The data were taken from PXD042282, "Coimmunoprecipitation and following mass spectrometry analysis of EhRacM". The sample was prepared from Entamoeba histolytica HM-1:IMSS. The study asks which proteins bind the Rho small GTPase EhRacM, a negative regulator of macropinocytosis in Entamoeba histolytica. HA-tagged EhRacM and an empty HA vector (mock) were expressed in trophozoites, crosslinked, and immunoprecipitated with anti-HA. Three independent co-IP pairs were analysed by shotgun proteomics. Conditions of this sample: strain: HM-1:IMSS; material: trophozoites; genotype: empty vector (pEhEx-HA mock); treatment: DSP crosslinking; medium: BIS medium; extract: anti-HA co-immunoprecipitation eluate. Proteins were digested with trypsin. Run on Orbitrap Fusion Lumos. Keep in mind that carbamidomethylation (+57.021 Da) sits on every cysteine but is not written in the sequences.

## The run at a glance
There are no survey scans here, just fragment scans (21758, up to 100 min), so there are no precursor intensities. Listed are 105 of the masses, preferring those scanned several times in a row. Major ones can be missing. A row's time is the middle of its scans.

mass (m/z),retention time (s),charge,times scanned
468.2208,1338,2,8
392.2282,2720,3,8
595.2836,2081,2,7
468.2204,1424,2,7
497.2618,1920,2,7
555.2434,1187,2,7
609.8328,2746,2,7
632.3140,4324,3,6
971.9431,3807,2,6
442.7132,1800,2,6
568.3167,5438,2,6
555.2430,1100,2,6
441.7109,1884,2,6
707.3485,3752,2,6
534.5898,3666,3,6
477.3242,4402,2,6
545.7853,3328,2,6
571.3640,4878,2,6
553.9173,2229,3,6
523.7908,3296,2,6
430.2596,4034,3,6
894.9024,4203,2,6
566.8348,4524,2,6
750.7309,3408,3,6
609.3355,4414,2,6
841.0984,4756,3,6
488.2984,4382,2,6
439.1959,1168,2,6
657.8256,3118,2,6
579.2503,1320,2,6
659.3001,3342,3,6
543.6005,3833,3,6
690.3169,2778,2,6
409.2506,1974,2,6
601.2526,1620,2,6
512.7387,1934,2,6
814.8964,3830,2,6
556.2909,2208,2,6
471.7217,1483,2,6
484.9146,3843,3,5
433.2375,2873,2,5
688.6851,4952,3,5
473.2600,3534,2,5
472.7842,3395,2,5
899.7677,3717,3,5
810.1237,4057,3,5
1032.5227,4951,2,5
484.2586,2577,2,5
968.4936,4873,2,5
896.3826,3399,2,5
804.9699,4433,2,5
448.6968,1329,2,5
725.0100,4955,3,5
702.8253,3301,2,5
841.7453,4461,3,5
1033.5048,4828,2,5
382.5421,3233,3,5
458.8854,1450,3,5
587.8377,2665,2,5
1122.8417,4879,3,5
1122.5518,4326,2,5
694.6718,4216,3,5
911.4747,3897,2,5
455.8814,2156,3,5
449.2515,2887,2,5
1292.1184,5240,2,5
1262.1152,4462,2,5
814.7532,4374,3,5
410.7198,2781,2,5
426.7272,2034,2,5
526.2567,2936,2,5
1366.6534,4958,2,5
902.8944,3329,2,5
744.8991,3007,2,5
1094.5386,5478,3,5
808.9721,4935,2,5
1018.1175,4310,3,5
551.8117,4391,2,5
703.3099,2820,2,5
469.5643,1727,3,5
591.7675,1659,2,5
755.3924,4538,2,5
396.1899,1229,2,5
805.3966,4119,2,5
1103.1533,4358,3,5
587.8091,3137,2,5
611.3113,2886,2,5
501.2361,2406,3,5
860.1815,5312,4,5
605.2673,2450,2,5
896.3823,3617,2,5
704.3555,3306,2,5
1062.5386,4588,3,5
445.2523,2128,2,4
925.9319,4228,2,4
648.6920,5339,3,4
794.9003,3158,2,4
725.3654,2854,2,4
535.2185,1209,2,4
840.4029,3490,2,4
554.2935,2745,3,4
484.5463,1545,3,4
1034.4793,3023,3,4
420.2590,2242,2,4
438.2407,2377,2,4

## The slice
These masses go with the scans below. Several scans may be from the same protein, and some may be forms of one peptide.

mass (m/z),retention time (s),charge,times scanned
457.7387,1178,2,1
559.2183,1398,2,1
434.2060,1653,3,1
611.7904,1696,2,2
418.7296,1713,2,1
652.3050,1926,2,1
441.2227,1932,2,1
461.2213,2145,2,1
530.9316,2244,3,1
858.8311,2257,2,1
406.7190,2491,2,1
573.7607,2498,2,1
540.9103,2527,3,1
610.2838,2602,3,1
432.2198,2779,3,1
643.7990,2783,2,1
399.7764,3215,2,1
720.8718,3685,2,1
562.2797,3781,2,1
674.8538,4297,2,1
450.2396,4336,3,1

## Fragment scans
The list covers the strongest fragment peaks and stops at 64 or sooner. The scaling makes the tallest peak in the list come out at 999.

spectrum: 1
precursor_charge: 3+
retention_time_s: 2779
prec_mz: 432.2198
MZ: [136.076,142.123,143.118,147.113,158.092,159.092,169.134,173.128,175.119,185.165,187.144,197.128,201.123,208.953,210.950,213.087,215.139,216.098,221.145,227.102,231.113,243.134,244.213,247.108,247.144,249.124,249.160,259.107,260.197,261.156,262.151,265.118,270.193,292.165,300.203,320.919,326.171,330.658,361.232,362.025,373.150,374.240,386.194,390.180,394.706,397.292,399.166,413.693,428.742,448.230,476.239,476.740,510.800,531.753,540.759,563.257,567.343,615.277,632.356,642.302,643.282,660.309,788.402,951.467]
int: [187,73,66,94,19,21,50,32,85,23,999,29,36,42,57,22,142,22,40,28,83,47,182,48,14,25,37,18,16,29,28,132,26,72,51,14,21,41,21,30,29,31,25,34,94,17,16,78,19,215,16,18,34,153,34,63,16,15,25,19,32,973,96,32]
Proposed peptide: TIEYKPDWSR
Assignment confidence: confident, 99%
Protein: TPR repeat protein (EHI_023300, C4LUP1)
Annotation:
136.076,immonium Y
158.092,y1-NH3
159.092,immonium W
175.119,y1
187.144,a2
197.128,b2-H2O
213.087,internal-PD
215.139,b2
243.134,internal-IE
262.151,y2
292.165,internal-YK
326.171,b3-H2O
330.658,y5++
386.194,y6-NH3++
394.706,y6++
399.166,internal-PDW
448.230,y3
476.239,y7++
476.740,y7++ 13C
531.753,y8-H2O++
540.759,y8++
563.257,y4
642.302,y5-H2O
643.282,y5-NH3
660.309,y5
788.402,y6
951.467,y7

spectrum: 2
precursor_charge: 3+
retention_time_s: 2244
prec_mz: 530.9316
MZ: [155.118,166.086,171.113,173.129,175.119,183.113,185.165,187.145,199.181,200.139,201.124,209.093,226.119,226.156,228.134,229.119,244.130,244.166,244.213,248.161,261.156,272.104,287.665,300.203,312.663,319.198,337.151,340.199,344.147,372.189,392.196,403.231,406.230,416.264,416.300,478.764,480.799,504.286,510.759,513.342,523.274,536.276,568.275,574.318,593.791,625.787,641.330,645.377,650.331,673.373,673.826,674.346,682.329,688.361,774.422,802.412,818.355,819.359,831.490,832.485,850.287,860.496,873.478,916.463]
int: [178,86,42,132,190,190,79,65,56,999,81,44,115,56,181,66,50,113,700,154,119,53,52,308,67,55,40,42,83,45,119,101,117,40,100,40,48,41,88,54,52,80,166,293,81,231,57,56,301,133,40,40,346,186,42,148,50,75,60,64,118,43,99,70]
Proposed peptide: NILDDM[Oxidation]GKNPASATK
Assignment confidence: confident, 99%
Protein: TPR repeat protein (EHI_023300, C4LUP1)
Annotation:
200.139,a2
228.134,b2
248.161,y2
287.665,y6++
319.198,y3
340.199,internal-KNP
344.147,internal-LDD
406.230,y4
478.764,y10-CH4SO++
510.759,y10++
536.276,y11-CH4SO++
568.275,y11++
574.318,y6
593.791,y12-CH4SO++
625.787,y12++
650.331,y13-CH4SO++
682.329,y13++
688.361,y7
873.478,y9

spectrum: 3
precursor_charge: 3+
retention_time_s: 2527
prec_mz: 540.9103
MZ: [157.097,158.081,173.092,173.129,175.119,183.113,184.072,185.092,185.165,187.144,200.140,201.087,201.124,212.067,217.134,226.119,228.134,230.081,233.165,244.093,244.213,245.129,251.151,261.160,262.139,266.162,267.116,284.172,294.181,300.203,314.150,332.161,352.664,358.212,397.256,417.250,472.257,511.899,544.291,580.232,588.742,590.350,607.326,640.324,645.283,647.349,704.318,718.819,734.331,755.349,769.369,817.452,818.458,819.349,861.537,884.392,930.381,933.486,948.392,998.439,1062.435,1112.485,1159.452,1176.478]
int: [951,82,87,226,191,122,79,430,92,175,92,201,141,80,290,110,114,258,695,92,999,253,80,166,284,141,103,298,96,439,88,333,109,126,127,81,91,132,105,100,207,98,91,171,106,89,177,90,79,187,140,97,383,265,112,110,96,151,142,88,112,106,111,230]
Proposed peptide: SPFINNEDCM[Oxidation]LHK
Assignment confidence: confident, 99%
Protein: Papain family cysteine protease domain containing protein (EHI_050800, C4LTV0)
Annotation:
157.097,a2
185.092,b2
266.162,y2-H2O
284.172,y2
314.150,b3-H2O
332.161,b3
352.664,y5++
358.212,internal-PFI
397.256,y3
472.257,internal-PFIN
511.899,y12+++
544.291,y4
580.232,y9-NH3++
588.742,y9++
640.324,y5-CH4SO
645.283,y10++
704.318,y5
718.819,y11++
755.349,y6-CH4SO
819.349,y6
884.392,y7-CH4SO
930.381,y7-H2O
948.392,y7
998.439,y8-CH4SO
1062.435,y8
1112.485,y9-CH4SO
1159.452,y9-NH3
1176.478,y9

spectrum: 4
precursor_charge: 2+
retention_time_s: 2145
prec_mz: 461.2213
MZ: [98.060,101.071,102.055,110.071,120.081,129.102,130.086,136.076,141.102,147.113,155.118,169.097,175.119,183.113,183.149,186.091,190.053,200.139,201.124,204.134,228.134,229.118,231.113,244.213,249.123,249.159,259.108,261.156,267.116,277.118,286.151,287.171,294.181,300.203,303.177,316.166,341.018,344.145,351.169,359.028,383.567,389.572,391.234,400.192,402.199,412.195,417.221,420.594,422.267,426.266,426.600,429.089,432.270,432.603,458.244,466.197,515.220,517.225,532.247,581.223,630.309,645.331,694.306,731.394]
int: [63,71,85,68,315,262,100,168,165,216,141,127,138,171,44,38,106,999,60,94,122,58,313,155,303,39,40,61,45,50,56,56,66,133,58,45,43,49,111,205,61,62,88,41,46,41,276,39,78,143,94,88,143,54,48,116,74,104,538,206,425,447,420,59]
Proposed peptide: NILDDM[Oxidation]GK
Assignment confidence: confident, 99%
Protein: TPR repeat protein (EHI_023300, C4LUP1)
Annotation:
129.102,y1-H2O
130.086,y1-NH3
147.113,y1
200.139,a2
204.134,y2
228.134,b2
287.171,y3-CH4SO
344.145,internal-LDD
351.169,y3
402.199,y4-CH4SO
466.197,y4
517.225,y5-CH4SO
581.223,y5
630.309,y6-CH4SO
694.306,y6

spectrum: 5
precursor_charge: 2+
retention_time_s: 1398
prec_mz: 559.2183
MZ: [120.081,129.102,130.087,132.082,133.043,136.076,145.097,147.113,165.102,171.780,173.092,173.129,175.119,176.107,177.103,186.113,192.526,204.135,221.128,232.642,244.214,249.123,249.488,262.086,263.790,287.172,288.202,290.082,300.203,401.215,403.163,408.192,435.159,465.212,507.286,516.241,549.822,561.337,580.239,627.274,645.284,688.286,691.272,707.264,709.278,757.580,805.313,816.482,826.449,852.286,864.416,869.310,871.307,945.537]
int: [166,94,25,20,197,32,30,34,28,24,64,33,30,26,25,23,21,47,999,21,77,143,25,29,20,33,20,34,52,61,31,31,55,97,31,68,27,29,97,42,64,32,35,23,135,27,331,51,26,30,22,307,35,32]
Proposed peptide: TFCEDGGM[Oxidation]GK
Assignment confidence: confident, 99%
Protein: Papain family cysteine protease domain containing protein (EHI_050800, C4LTV0)
Annotation:
120.081,immonium F
129.102,y1-H2O
130.087,y1-NH3
133.043,immonium C(cam)
147.113,y1
204.135,y2
221.128,a2
249.123,b2
262.086,internal-GGM[Oxidation]
287.172,y3-CH4SO
290.082,internal-CE
401.215,y5-CH4SO
403.163,y8-CH4SO++
408.192,y4
435.159,y8++
465.212,y5
516.241,y6-CH4SO
580.239,y6
645.284,y7-CH4SO
691.272,y7-H2O
709.278,y7
805.313,y8-CH4SO
852.286,y8-NH3
869.310,y8

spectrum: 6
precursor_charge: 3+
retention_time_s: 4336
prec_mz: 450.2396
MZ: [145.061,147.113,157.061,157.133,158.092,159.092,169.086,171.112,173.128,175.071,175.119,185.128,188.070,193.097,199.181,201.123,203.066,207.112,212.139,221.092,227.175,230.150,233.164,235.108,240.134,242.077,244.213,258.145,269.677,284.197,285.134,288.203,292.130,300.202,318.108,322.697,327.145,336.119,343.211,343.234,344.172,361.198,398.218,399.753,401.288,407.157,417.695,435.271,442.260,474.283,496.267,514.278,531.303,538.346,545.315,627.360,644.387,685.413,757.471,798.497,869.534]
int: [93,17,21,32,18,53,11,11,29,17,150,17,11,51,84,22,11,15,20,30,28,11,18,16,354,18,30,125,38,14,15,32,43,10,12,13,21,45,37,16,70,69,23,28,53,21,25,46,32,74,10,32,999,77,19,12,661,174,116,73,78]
Proposed peptide: GSDGYAIFHLLR
Assignment confidence: confident, 99%
Protein: Papain family cysteine protease domain containing protein (EHI_050800, C4LTV0)
Annotation:
145.061,b2
158.092,y1-NH3
175.119,y1
242.077,b3-H2O
269.677,y4++
288.203,y2
292.130,internal-GYA
336.119,internal-DGY
343.211,y5++
398.218,internal-IFH
399.753,y6++
401.288,y3
407.157,internal-DGYA
435.271,y7++
538.346,y4
545.315,y9++
685.413,y5
798.497,y6
869.534,y7

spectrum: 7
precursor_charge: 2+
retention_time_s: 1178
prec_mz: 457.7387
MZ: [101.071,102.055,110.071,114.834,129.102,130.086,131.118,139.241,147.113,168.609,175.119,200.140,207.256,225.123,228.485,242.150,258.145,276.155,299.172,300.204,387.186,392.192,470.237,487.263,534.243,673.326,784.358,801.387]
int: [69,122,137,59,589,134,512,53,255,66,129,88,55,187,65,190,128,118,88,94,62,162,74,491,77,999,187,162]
Proposed peptide: LQGEPTNR
Assignment confidence: confident, 99%
Protein: Papain family cysteine protease domain containing protein (EHI_050800, C4LTV0)
Annotation:
101.071,immonium Q
102.055,immonium E
175.119,y1
225.123,b2-NH3
242.150,b2
299.172,b3
392.192,y7-H2O++
470.237,y4-NH3
487.263,y4
673.326,y6
784.358,y7-NH3
801.387,y7

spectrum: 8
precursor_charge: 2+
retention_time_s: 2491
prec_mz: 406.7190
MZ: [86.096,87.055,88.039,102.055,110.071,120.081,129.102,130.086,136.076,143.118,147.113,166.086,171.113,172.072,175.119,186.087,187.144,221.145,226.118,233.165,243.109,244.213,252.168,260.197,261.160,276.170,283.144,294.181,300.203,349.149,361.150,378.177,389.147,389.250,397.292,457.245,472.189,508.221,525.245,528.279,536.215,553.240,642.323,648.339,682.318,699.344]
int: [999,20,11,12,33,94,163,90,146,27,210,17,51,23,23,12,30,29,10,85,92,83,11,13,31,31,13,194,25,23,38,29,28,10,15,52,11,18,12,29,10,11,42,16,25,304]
Proposed peptide: IGNAYFK
Assignment confidence: confident, 99%
Protein: TPR repeat protein (EHI_023300, C4LUP1)
Annotation:
86.096,immonium L/I
87.055,immonium N
120.081,immonium F
129.102,y1-H2O
130.086,y1-NH3
136.076,immonium Y
143.118,a2
147.113,y1
171.113,b2
172.072,internal-GN
186.087,internal-NA
243.109,internal-GNA
276.170,y2-H2O
294.181,y2
349.149,internal-NAY
457.245,y3
528.279,y4
642.323,y5
682.318,y6-NH3
699.344,y6

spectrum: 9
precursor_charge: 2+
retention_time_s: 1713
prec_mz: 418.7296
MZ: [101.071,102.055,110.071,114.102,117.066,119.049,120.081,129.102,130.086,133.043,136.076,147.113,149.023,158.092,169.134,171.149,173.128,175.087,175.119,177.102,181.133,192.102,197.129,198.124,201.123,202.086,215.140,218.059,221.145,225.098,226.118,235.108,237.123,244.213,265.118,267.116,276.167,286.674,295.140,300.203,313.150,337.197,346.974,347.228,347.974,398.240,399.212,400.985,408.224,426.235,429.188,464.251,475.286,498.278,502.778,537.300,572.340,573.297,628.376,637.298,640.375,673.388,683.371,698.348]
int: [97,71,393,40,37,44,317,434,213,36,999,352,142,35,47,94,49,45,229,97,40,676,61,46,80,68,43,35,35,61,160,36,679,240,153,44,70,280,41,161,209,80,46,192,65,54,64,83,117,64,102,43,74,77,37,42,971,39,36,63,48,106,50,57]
Proposed peptide: YTPQSIK
Assignment confidence: confident, 98%
Protein: Papain family cysteine protease domain containing protein (EHI_050800, C4LTV0)
Annotation:
101.071,immonium Q
129.102,y1-H2O
130.086,y1-NH3
136.076,immonium Y
147.113,y1
173.128,internal-SI-CO
198.124,internal-PQ-CO
201.123,internal-SI
226.118,internal-PQ
237.123,a2
265.118,b2
286.674,y5++
295.140,internal-PQS-H2O
313.150,internal-PQS
337.197,y6++
347.228,y3
426.235,internal-PQSI
475.286,y4
572.340,y5
673.388,y6

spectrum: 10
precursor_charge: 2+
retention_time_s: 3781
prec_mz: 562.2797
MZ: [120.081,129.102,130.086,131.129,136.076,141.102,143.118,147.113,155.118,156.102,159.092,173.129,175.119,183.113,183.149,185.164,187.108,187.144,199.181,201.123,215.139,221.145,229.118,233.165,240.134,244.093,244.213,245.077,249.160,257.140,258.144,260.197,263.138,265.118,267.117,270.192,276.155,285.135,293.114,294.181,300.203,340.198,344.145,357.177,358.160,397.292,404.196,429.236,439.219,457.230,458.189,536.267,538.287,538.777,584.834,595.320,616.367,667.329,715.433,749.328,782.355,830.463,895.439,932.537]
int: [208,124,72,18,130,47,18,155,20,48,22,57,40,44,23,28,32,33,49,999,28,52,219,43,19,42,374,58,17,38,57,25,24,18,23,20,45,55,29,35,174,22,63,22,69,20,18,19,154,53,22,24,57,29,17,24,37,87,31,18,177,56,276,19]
Proposed peptide: DILDEVYEK
Assignment confidence: confident, 99%
Protein: TPR repeat protein (EHI_023300, C4LUP1)
Annotation:
129.102,y1-H2O
130.086,y1-NH3
136.076,immonium Y
147.113,y1
201.123,a2
229.118,b2
245.077,internal-DE
258.144,y2-H2O
263.138,internal-VY
265.118,internal-YE-CO
276.155,y2
293.114,internal-YE
344.145,internal-DEV
358.160,internal-LDE
429.236,a4
439.219,y3
457.230,b4
538.287,y4
667.329,y5
782.355,y6
895.439,y7

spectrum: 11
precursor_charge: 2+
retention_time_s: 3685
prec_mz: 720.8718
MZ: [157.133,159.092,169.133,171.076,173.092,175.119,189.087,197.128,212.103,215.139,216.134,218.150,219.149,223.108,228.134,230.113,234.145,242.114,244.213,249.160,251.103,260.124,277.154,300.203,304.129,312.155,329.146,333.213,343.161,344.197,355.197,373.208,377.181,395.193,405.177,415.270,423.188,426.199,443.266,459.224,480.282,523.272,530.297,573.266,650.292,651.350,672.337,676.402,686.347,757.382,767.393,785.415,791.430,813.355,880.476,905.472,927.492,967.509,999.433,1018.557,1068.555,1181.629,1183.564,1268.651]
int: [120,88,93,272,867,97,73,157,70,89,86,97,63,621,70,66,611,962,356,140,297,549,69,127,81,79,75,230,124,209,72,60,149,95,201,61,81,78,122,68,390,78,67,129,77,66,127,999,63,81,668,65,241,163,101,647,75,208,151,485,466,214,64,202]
Proposed peptide: TASYLNDPVFVSK
Assignment confidence: confident, 99%
Protein: TPR repeat protein (EHI_023300, C4LUP1)
Annotation:
169.133,internal-PV-CO
173.092,b2
197.128,internal-PV
216.134,y2-H2O
223.108,internal-SY-CO
228.134,internal-LN
234.145,y2
242.114,b3-H2O
249.160,internal-YL-CO
251.103,internal-SY
260.124,b3
277.154,internal-YL
312.155,internal-DPV
333.213,y3
343.161,internal-LND
344.197,internal-PVF
395.193,a4
405.177,b4-H2O
423.188,b4
426.199,internal-NDPV
443.266,internal-PVFV
459.224,internal-DPVF
480.282,y4
530.297,internal-PVFVS
676.402,y6
791.430,y7
905.472,y8
1018.557,y9
1181.629,y10
1268.651,y11

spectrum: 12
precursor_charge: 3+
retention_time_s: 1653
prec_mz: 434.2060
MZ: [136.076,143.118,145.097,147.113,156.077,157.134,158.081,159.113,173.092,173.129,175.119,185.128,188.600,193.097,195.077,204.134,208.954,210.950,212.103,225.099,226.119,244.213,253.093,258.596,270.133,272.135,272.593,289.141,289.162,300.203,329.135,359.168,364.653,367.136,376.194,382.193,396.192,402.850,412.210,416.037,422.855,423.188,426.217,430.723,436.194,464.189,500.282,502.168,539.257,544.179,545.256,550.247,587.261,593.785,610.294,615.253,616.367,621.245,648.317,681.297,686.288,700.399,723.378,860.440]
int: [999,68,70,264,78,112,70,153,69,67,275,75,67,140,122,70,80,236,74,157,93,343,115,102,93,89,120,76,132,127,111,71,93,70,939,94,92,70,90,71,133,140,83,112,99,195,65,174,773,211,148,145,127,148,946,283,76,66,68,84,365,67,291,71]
Proposed peptide: NPNDHLAYSNR
Assignment confidence: confident, 99%
Protein: TPR repeat protein (EHI_023300, C4LUP1)
Annotation:
136.076,immonium Y
157.134,internal-LA-CO
175.119,y1
185.128,internal-LA
188.600,y3++
195.077,b2-NH3
212.103,b2
225.099,internal-DH-CO
253.093,internal-DH
270.133,y4++
272.135,y2-NH3
289.162,y2
359.168,y3-NH3
367.136,internal-NDH
376.194,y3
396.192,y10+++
430.723,y7++
464.189,internal-PNDH
539.257,y4
545.256,y9++
593.785,y10++
610.294,y5
723.378,y6
860.440,y7

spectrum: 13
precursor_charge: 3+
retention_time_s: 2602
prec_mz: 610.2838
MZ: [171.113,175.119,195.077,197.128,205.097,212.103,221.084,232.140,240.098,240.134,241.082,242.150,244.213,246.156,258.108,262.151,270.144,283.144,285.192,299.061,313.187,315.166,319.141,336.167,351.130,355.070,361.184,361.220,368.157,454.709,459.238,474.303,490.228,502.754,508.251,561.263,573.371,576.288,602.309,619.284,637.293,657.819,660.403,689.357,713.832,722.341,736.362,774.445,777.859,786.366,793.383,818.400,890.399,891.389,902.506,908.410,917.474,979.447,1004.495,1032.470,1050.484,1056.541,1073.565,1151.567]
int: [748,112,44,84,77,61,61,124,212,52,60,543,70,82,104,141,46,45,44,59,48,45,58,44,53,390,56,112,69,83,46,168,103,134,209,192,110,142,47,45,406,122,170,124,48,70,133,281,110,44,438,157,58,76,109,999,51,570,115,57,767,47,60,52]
Proposed peptide: EQQEYFSVEKGEEAR
Assignment confidence: confident, 99%
Protein: TPR repeat protein (EHI_023300, C4LUP1)
Annotation:
175.119,y1
240.098,b2-H2O
241.082,b2-NH3
246.156,y2
258.108,b2
315.166,internal-EKG
368.157,b3-H2O
459.238,y8++
502.754,y9++
561.263,y5
576.288,y10++
657.819,y11++
689.357,y6
713.832,y12-NH3++
722.341,y12++
777.859,y13-NH3++
786.366,y13++
818.400,y7
917.474,y8
1004.495,y9
1151.567,y10
Likely co-fragmented peptide: FGNQNSVLVSR [z=2] - b2 205.097, y2 262.151, b3 319.141, y3 361.220, y4 474.303, y5 573.371, y6 660.403, y7 774.445, y8 902.506, y10 1073.565

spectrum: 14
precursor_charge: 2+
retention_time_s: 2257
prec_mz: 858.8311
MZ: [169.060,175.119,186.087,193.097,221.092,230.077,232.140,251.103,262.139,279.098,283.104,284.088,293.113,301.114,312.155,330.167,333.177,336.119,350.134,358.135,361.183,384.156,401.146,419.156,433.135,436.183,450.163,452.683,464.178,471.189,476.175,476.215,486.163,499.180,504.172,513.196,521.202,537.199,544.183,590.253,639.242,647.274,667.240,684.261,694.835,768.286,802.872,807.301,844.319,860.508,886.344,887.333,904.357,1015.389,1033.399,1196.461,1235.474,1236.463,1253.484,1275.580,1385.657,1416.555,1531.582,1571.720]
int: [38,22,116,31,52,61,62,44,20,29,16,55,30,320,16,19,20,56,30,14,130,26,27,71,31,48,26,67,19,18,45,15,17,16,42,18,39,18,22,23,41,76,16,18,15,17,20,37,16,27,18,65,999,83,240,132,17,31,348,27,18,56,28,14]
Proposed peptide: ANDYGYEPCGNDEGR
Assignment confidence: confident, 99%
Protein: Papain family cysteine protease domain containing protein (EHI_050800, C4LTV0)
Annotation:
169.060,b2-NH3
175.119,y1
186.087,b2
193.097,internal-YG-CO
221.092,internal-YG
230.077,internal-ND
232.140,y2
251.103,internal-DY-CO
279.098,internal-DY
283.104,b3-H2O
284.088,b3-NH3
293.113,internal-YE
301.114,b3
336.119,internal-DYG
350.134,internal-GYE
361.183,y3
384.156,internal-YGY
436.183,a4
450.163,internal-NDYG
452.683,y8++
464.178,b4
499.180,internal-DYGY
504.172,b5-NH3
513.196,internal-YGYE
521.202,b5
544.183,internal-PCGND
590.253,y5
647.274,y6
667.240,b6-NH3
684.261,b6
807.301,y7
886.344,y8-H2O
887.333,y8-NH3
904.357,y8
1015.389,y9-H2O
1033.399,y9
1196.461,y10
1235.474,y11-H2O
1236.463,y11-NH3
1253.484,y11
1416.555,y12
1531.582,y13

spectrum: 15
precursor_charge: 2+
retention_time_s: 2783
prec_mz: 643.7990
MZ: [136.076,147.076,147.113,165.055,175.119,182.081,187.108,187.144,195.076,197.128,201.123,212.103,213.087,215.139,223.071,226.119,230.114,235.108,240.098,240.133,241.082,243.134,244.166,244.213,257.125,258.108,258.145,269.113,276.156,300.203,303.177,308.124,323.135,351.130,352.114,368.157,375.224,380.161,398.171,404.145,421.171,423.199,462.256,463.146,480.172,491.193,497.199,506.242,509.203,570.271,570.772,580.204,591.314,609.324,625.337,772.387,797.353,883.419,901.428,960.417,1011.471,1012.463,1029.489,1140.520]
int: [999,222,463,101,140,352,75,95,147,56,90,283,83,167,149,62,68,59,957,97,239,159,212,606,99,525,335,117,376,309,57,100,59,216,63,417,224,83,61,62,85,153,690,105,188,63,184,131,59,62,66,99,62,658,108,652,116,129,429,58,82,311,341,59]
Relative to scan 13, the neutral mass is about 542.25 Da lighter. Shared peaks include scan 13's b2. Shifted by that mass: that scan's y6 to 147.113 (y1 here), y7 to 276.156 (y2 here), y8 to 375.224 (y3 here), y9 to 462.256 (y4 here), y10 to 609.324 (y5 here).
Proposed peptide: EQQEYFSVEK
Assignment confidence: confident, 99%
Protein: TPR repeat protein (EHI_023300, C4LUP1)
Annotation:
136.076,immonium Y
147.113,y1
187.108,internal-SV
230.114,a2
235.108,internal-FS
240.098,b2-H2O
241.082,b2-NH3
257.125,internal-QQ
258.108,b2
258.145,y2-H2O
276.156,y2
368.157,b3-H2O
375.224,y3
380.161,internal-YFS-H2O
398.171,internal-YFS
421.171,internal-QEY
462.256,y4
497.199,b4-H2O
506.242,y8-H2O++
570.271,y9-H2O++
570.772,y9-H2O++ 13C
591.314,y5-H2O
609.324,y5
772.387,y6
883.419,y7-H2O
901.428,y7
1011.471,y8-H2O
1012.463,y8-NH3
1029.489,y8
1140.520,y9-NH3

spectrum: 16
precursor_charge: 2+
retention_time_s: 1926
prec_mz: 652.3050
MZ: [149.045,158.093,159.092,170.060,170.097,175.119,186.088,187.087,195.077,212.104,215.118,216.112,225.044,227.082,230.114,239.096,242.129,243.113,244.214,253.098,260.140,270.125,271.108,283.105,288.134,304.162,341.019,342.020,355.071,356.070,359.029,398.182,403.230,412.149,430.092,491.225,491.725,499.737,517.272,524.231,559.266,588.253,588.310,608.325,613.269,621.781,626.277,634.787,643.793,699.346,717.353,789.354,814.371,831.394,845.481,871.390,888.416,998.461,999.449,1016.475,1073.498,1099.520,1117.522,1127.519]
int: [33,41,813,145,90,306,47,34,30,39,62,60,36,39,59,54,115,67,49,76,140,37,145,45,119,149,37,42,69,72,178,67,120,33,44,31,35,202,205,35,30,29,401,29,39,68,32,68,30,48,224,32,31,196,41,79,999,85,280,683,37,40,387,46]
Proposed peptide: WTQGNEANVER
Assignment confidence: confident, 99%
Protein: Papain family cysteine protease domain containing protein (EHI_050800, C4LTV0)
Annotation:
158.093,y1-NH3
159.092,immonium W
175.119,y1
186.088,internal-QG
212.104,internal-TQ-H2O
230.114,internal-TQ
260.140,a2
270.125,b2-H2O
288.134,b2
304.162,y2
398.182,b3-H2O
403.230,y3
499.737,y9-H2O++
517.272,y4
559.266,y10++
588.310,y5
643.793,precursor-NH3++
699.346,y6-H2O
717.353,y6
814.371,y7-NH3
831.394,y7
871.390,y8-NH3
888.416,y8
998.461,y9-H2O
999.449,y9-NH3
1016.475,y9
1099.520,y10-H2O
1117.522,y10

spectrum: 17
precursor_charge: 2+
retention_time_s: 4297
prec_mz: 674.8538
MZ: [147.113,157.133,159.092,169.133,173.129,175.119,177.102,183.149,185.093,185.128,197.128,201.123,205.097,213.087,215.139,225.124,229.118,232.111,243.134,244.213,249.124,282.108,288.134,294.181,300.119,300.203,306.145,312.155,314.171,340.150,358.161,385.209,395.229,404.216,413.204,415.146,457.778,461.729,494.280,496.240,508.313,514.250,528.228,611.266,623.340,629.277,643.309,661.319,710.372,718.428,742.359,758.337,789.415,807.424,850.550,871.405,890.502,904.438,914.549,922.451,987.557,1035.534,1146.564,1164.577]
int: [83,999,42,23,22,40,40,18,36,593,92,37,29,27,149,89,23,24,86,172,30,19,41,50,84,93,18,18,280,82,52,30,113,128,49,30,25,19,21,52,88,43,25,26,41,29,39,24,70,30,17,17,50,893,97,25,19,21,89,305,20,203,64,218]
Proposed peptide: AIELDPSDLTFK
Assignment confidence: confident, 99%
Protein: TPR repeat protein (EHI_023300, C4LUP1)
Annotation:
147.113,y1
157.133,a2
185.093,internal-PS
185.128,b2
197.128,internal-LT-H2O
201.123,internal-LD-CO
213.087,internal-DP
215.139,internal-LT
225.124,internal-IE-H2O
229.118,internal-LD
243.134,internal-IE
249.124,internal-TF
282.108,internal-DPS-H2O
294.181,y2
300.119,internal-DPS
314.171,b3
340.150,internal-ELD-H2O
358.161,internal-ELD
395.229,y3
404.216,y7++
413.204,internal-LDPS
415.146,internal-DPSD
461.729,y8++
508.313,y4
514.250,internal-PSDLT
623.340,y5
661.319,internal-PSDLTF
710.372,y6
789.415,y7-H2O
807.424,y7
904.438,y8-H2O
922.451,y8
1035.534,y9
1146.564,y10-H2O
1164.577,y10

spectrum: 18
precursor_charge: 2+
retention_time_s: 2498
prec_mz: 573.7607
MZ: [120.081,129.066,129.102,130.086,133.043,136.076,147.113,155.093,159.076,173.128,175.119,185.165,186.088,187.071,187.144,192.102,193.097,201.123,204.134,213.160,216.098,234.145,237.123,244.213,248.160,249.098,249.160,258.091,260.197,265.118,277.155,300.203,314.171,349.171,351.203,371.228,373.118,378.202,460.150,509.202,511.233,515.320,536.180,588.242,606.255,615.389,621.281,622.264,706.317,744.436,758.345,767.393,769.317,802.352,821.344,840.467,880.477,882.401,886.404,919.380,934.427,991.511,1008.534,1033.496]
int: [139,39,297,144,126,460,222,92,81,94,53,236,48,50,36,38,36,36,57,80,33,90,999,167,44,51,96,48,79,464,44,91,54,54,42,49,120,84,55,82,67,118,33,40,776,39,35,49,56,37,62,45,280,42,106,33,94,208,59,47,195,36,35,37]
Proposed peptide: TYLYPCDSK
Assignment confidence: confident, 99%
Protein: Papain family cysteine protease domain containing protein (EHI_050800, C4LTV0)
Annotation:
129.102,y1-H2O
130.086,y1-NH3
133.043,immonium C(cam)
136.076,immonium Y
147.113,y1
234.145,y2
237.123,a2
249.160,internal-YL-CO
258.091,internal-PC
265.118,b2
277.155,internal-YL
349.171,y3
373.118,internal-PCD
378.202,b3
460.150,internal-PCDS
509.202,y4
536.180,internal-YPCD
588.242,y5-H2O
606.255,y5
769.317,y6
882.401,y7
Likely co-fragmented peptide: IVLDCQDGVK [z=2] - b2 213.160, y6 706.317, y7 821.344, y8 934.427, y9 1033.496

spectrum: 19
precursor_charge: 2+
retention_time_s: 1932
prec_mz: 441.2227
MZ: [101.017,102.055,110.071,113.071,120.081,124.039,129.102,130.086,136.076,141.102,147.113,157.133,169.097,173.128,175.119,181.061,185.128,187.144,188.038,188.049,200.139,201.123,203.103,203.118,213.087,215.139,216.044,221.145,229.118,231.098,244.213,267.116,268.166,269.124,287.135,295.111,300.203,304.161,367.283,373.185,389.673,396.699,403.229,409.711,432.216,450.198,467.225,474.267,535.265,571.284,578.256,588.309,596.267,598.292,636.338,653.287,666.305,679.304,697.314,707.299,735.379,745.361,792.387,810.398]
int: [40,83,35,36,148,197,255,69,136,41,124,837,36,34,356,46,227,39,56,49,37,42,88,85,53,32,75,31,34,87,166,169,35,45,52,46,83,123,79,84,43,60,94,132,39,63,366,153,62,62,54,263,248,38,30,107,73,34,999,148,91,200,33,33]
Proposed peptide: ALTEYER
Assignment confidence: confident, 99%
Protein: TPR repeat protein (EHI_023300, C4LUP1)
Annotation:
102.055,immonium E
136.076,immonium Y
157.133,a2
175.119,y1
185.128,b2
187.144,internal-LT-CO
203.103,internal-TE-CO
213.087,internal-TE-H2O
215.139,internal-LT
231.098,internal-TE
268.166,b3-H2O
287.135,y2-NH3
304.161,y2
396.699,y6-H2O++
432.216,precursor-H2O++
450.198,y3-NH3
467.225,y3
578.256,y4-H2O
596.267,y4
679.304,y5-H2O
697.314,y5
792.387,y6-H2O
810.398,y6
Likely co-fragmented peptide: M[Oxidation]FNAVER [z=2] - b2 295.111, y3 403.229, y4 474.267, y5 588.309, y6 735.379

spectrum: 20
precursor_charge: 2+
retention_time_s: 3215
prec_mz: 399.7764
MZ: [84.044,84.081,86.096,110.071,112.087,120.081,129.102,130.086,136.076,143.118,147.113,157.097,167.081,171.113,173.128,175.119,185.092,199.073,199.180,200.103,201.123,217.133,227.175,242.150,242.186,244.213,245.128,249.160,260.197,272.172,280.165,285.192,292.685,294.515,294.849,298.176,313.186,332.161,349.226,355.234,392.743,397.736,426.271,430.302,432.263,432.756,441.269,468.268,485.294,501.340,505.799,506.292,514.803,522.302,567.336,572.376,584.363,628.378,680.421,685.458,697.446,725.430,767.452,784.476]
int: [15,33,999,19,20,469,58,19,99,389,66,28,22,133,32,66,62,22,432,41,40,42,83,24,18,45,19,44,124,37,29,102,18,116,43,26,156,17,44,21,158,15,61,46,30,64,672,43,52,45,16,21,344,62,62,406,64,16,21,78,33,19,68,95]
Proposed peptide: LIAAGIIK
Assignment confidence: confident, 98%
Protein: TPR repeat protein (EHI_023300, C4LUP1)
Annotation:
84.081,immonium K-NH3
86.096,immonium L/I
129.102,y1-H2O
130.086,y1-NH3
147.113,y1
199.180,a2
200.103,internal-AAG
227.175,b2
242.150,internal-AGI
242.186,y2-H2O
260.197,y2
313.186,internal-IAAG
355.234,internal-AGII
426.271,b5
430.302,y4
501.340,y5
572.376,y6
685.458,y7

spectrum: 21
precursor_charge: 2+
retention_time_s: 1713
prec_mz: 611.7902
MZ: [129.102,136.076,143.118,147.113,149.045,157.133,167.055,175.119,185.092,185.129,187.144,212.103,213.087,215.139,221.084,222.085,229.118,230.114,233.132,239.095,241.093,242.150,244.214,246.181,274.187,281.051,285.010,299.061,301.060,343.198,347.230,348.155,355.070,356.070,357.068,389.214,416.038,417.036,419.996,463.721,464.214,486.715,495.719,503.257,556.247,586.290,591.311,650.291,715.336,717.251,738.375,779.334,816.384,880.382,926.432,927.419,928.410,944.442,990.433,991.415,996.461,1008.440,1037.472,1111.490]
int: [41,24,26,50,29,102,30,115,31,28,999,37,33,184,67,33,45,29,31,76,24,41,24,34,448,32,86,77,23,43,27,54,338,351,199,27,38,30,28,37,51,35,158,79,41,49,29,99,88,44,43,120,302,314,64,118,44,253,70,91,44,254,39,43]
Proposed peptide: TLQTEM[Oxidation]NDVR
Assignment confidence: confident, 99%
Protein: TPR repeat protein (EHI_023300, C4LUP1)
Annotation:
175.119,y1
187.144,a2
212.103,internal-QT-H2O
215.139,b2
230.114,internal-QT
242.150,internal-LQ
274.187,y2
343.198,b3
389.214,y3
495.719,y8-H2O++
503.257,y4
586.290,y5-CH4SO
650.291,y5
715.336,y6-CH4SO
779.334,y6
816.384,y7-CH4SO
880.382,y7
944.442,y8-CH4SO
990.433,y8-H2O
991.415,y8-NH3
1008.440,y8

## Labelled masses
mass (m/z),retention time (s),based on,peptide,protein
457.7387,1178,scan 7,LQGEPTNR,Papain family cysteine protease domain containing protein (C4LTV0)
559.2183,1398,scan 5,TFCEDGGM[Oxidation]GK,Papain family cysteine protease domain containing protein (C4LTV0)
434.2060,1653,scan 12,NPNDHLAYSNR,TPR repeat protein (C4LUP1)
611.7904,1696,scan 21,TLQTEM[Oxidation]NDVR,TPR repeat protein (C4LUP1)
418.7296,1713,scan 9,YTPQSIK,Papain family cysteine protease domain containing protein (C4LTV0)
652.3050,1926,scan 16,WTQGNEANVER,Papain family cysteine protease domain containing protein (C4LTV0)
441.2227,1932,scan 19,ALTEYER,TPR repeat protein (C4LUP1)
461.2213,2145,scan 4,NILDDM[Oxidation]GK,TPR repeat protein (C4LUP1)
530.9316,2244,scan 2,NILDDM[Oxidation]GKNPASATK,TPR repeat protein (C4LUP1)
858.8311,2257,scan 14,ANDYGYEPCGNDEGR,Papain family cysteine protease domain containing protein (C4LTV0)
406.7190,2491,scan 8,IGNAYFK,TPR repeat protein (C4LUP1)
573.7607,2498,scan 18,TYLYPCDSK,Papain family cysteine protease domain containing protein (C4LTV0)
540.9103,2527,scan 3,SPFINNEDCM[Oxidation]LHK,Papain family cysteine protease domain containing protein (C4LTV0)
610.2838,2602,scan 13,EQQEYFSVEKGEEAR,TPR repeat protein (C4LUP1)
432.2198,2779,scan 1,TIEYKPDWSR,TPR repeat protein (C4LUP1)
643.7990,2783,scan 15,EQQEYFSVEK,TPR repeat protein (C4LUP1)
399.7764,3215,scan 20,LIAAGIIK,TPR repeat protein (C4LUP1)
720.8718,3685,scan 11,TASYLNDPVFVSK,TPR repeat protein (C4LUP1)
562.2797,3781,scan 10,DILDEVYEK,TPR repeat protein (C4LUP1)
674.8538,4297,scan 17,AIELDPSDLTFK,TPR repeat protein (C4LUP1)
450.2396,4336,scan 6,GSDGYAIFHLLR,Papain family cysteine protease domain containing protein (C4LTV0)

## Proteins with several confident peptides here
- Scans 1, 2, 4, 8, 10, 11, 12, 13, 15, 17, 19, 20 and 21: 13 peptides of TPR repeat protein (EHI_023300, C4LUP1). These scans cover residues 67-76, 113-121, 144-156, 166-175, 271-282, 325-331, 369-383, 409-419, 466-472, 527-541 and 555-562 of its 564 residues.
- Scans 3, 5, 6, 7, 9, 14, 16 and 18: 8 peptides of Papain family cysteine protease domain containing protein (EHI_050800, C4LTV0). These scans cover residues 150-159, 225-231, 251-272, 296-303, 412-426 and 452-474 of its 567 residues.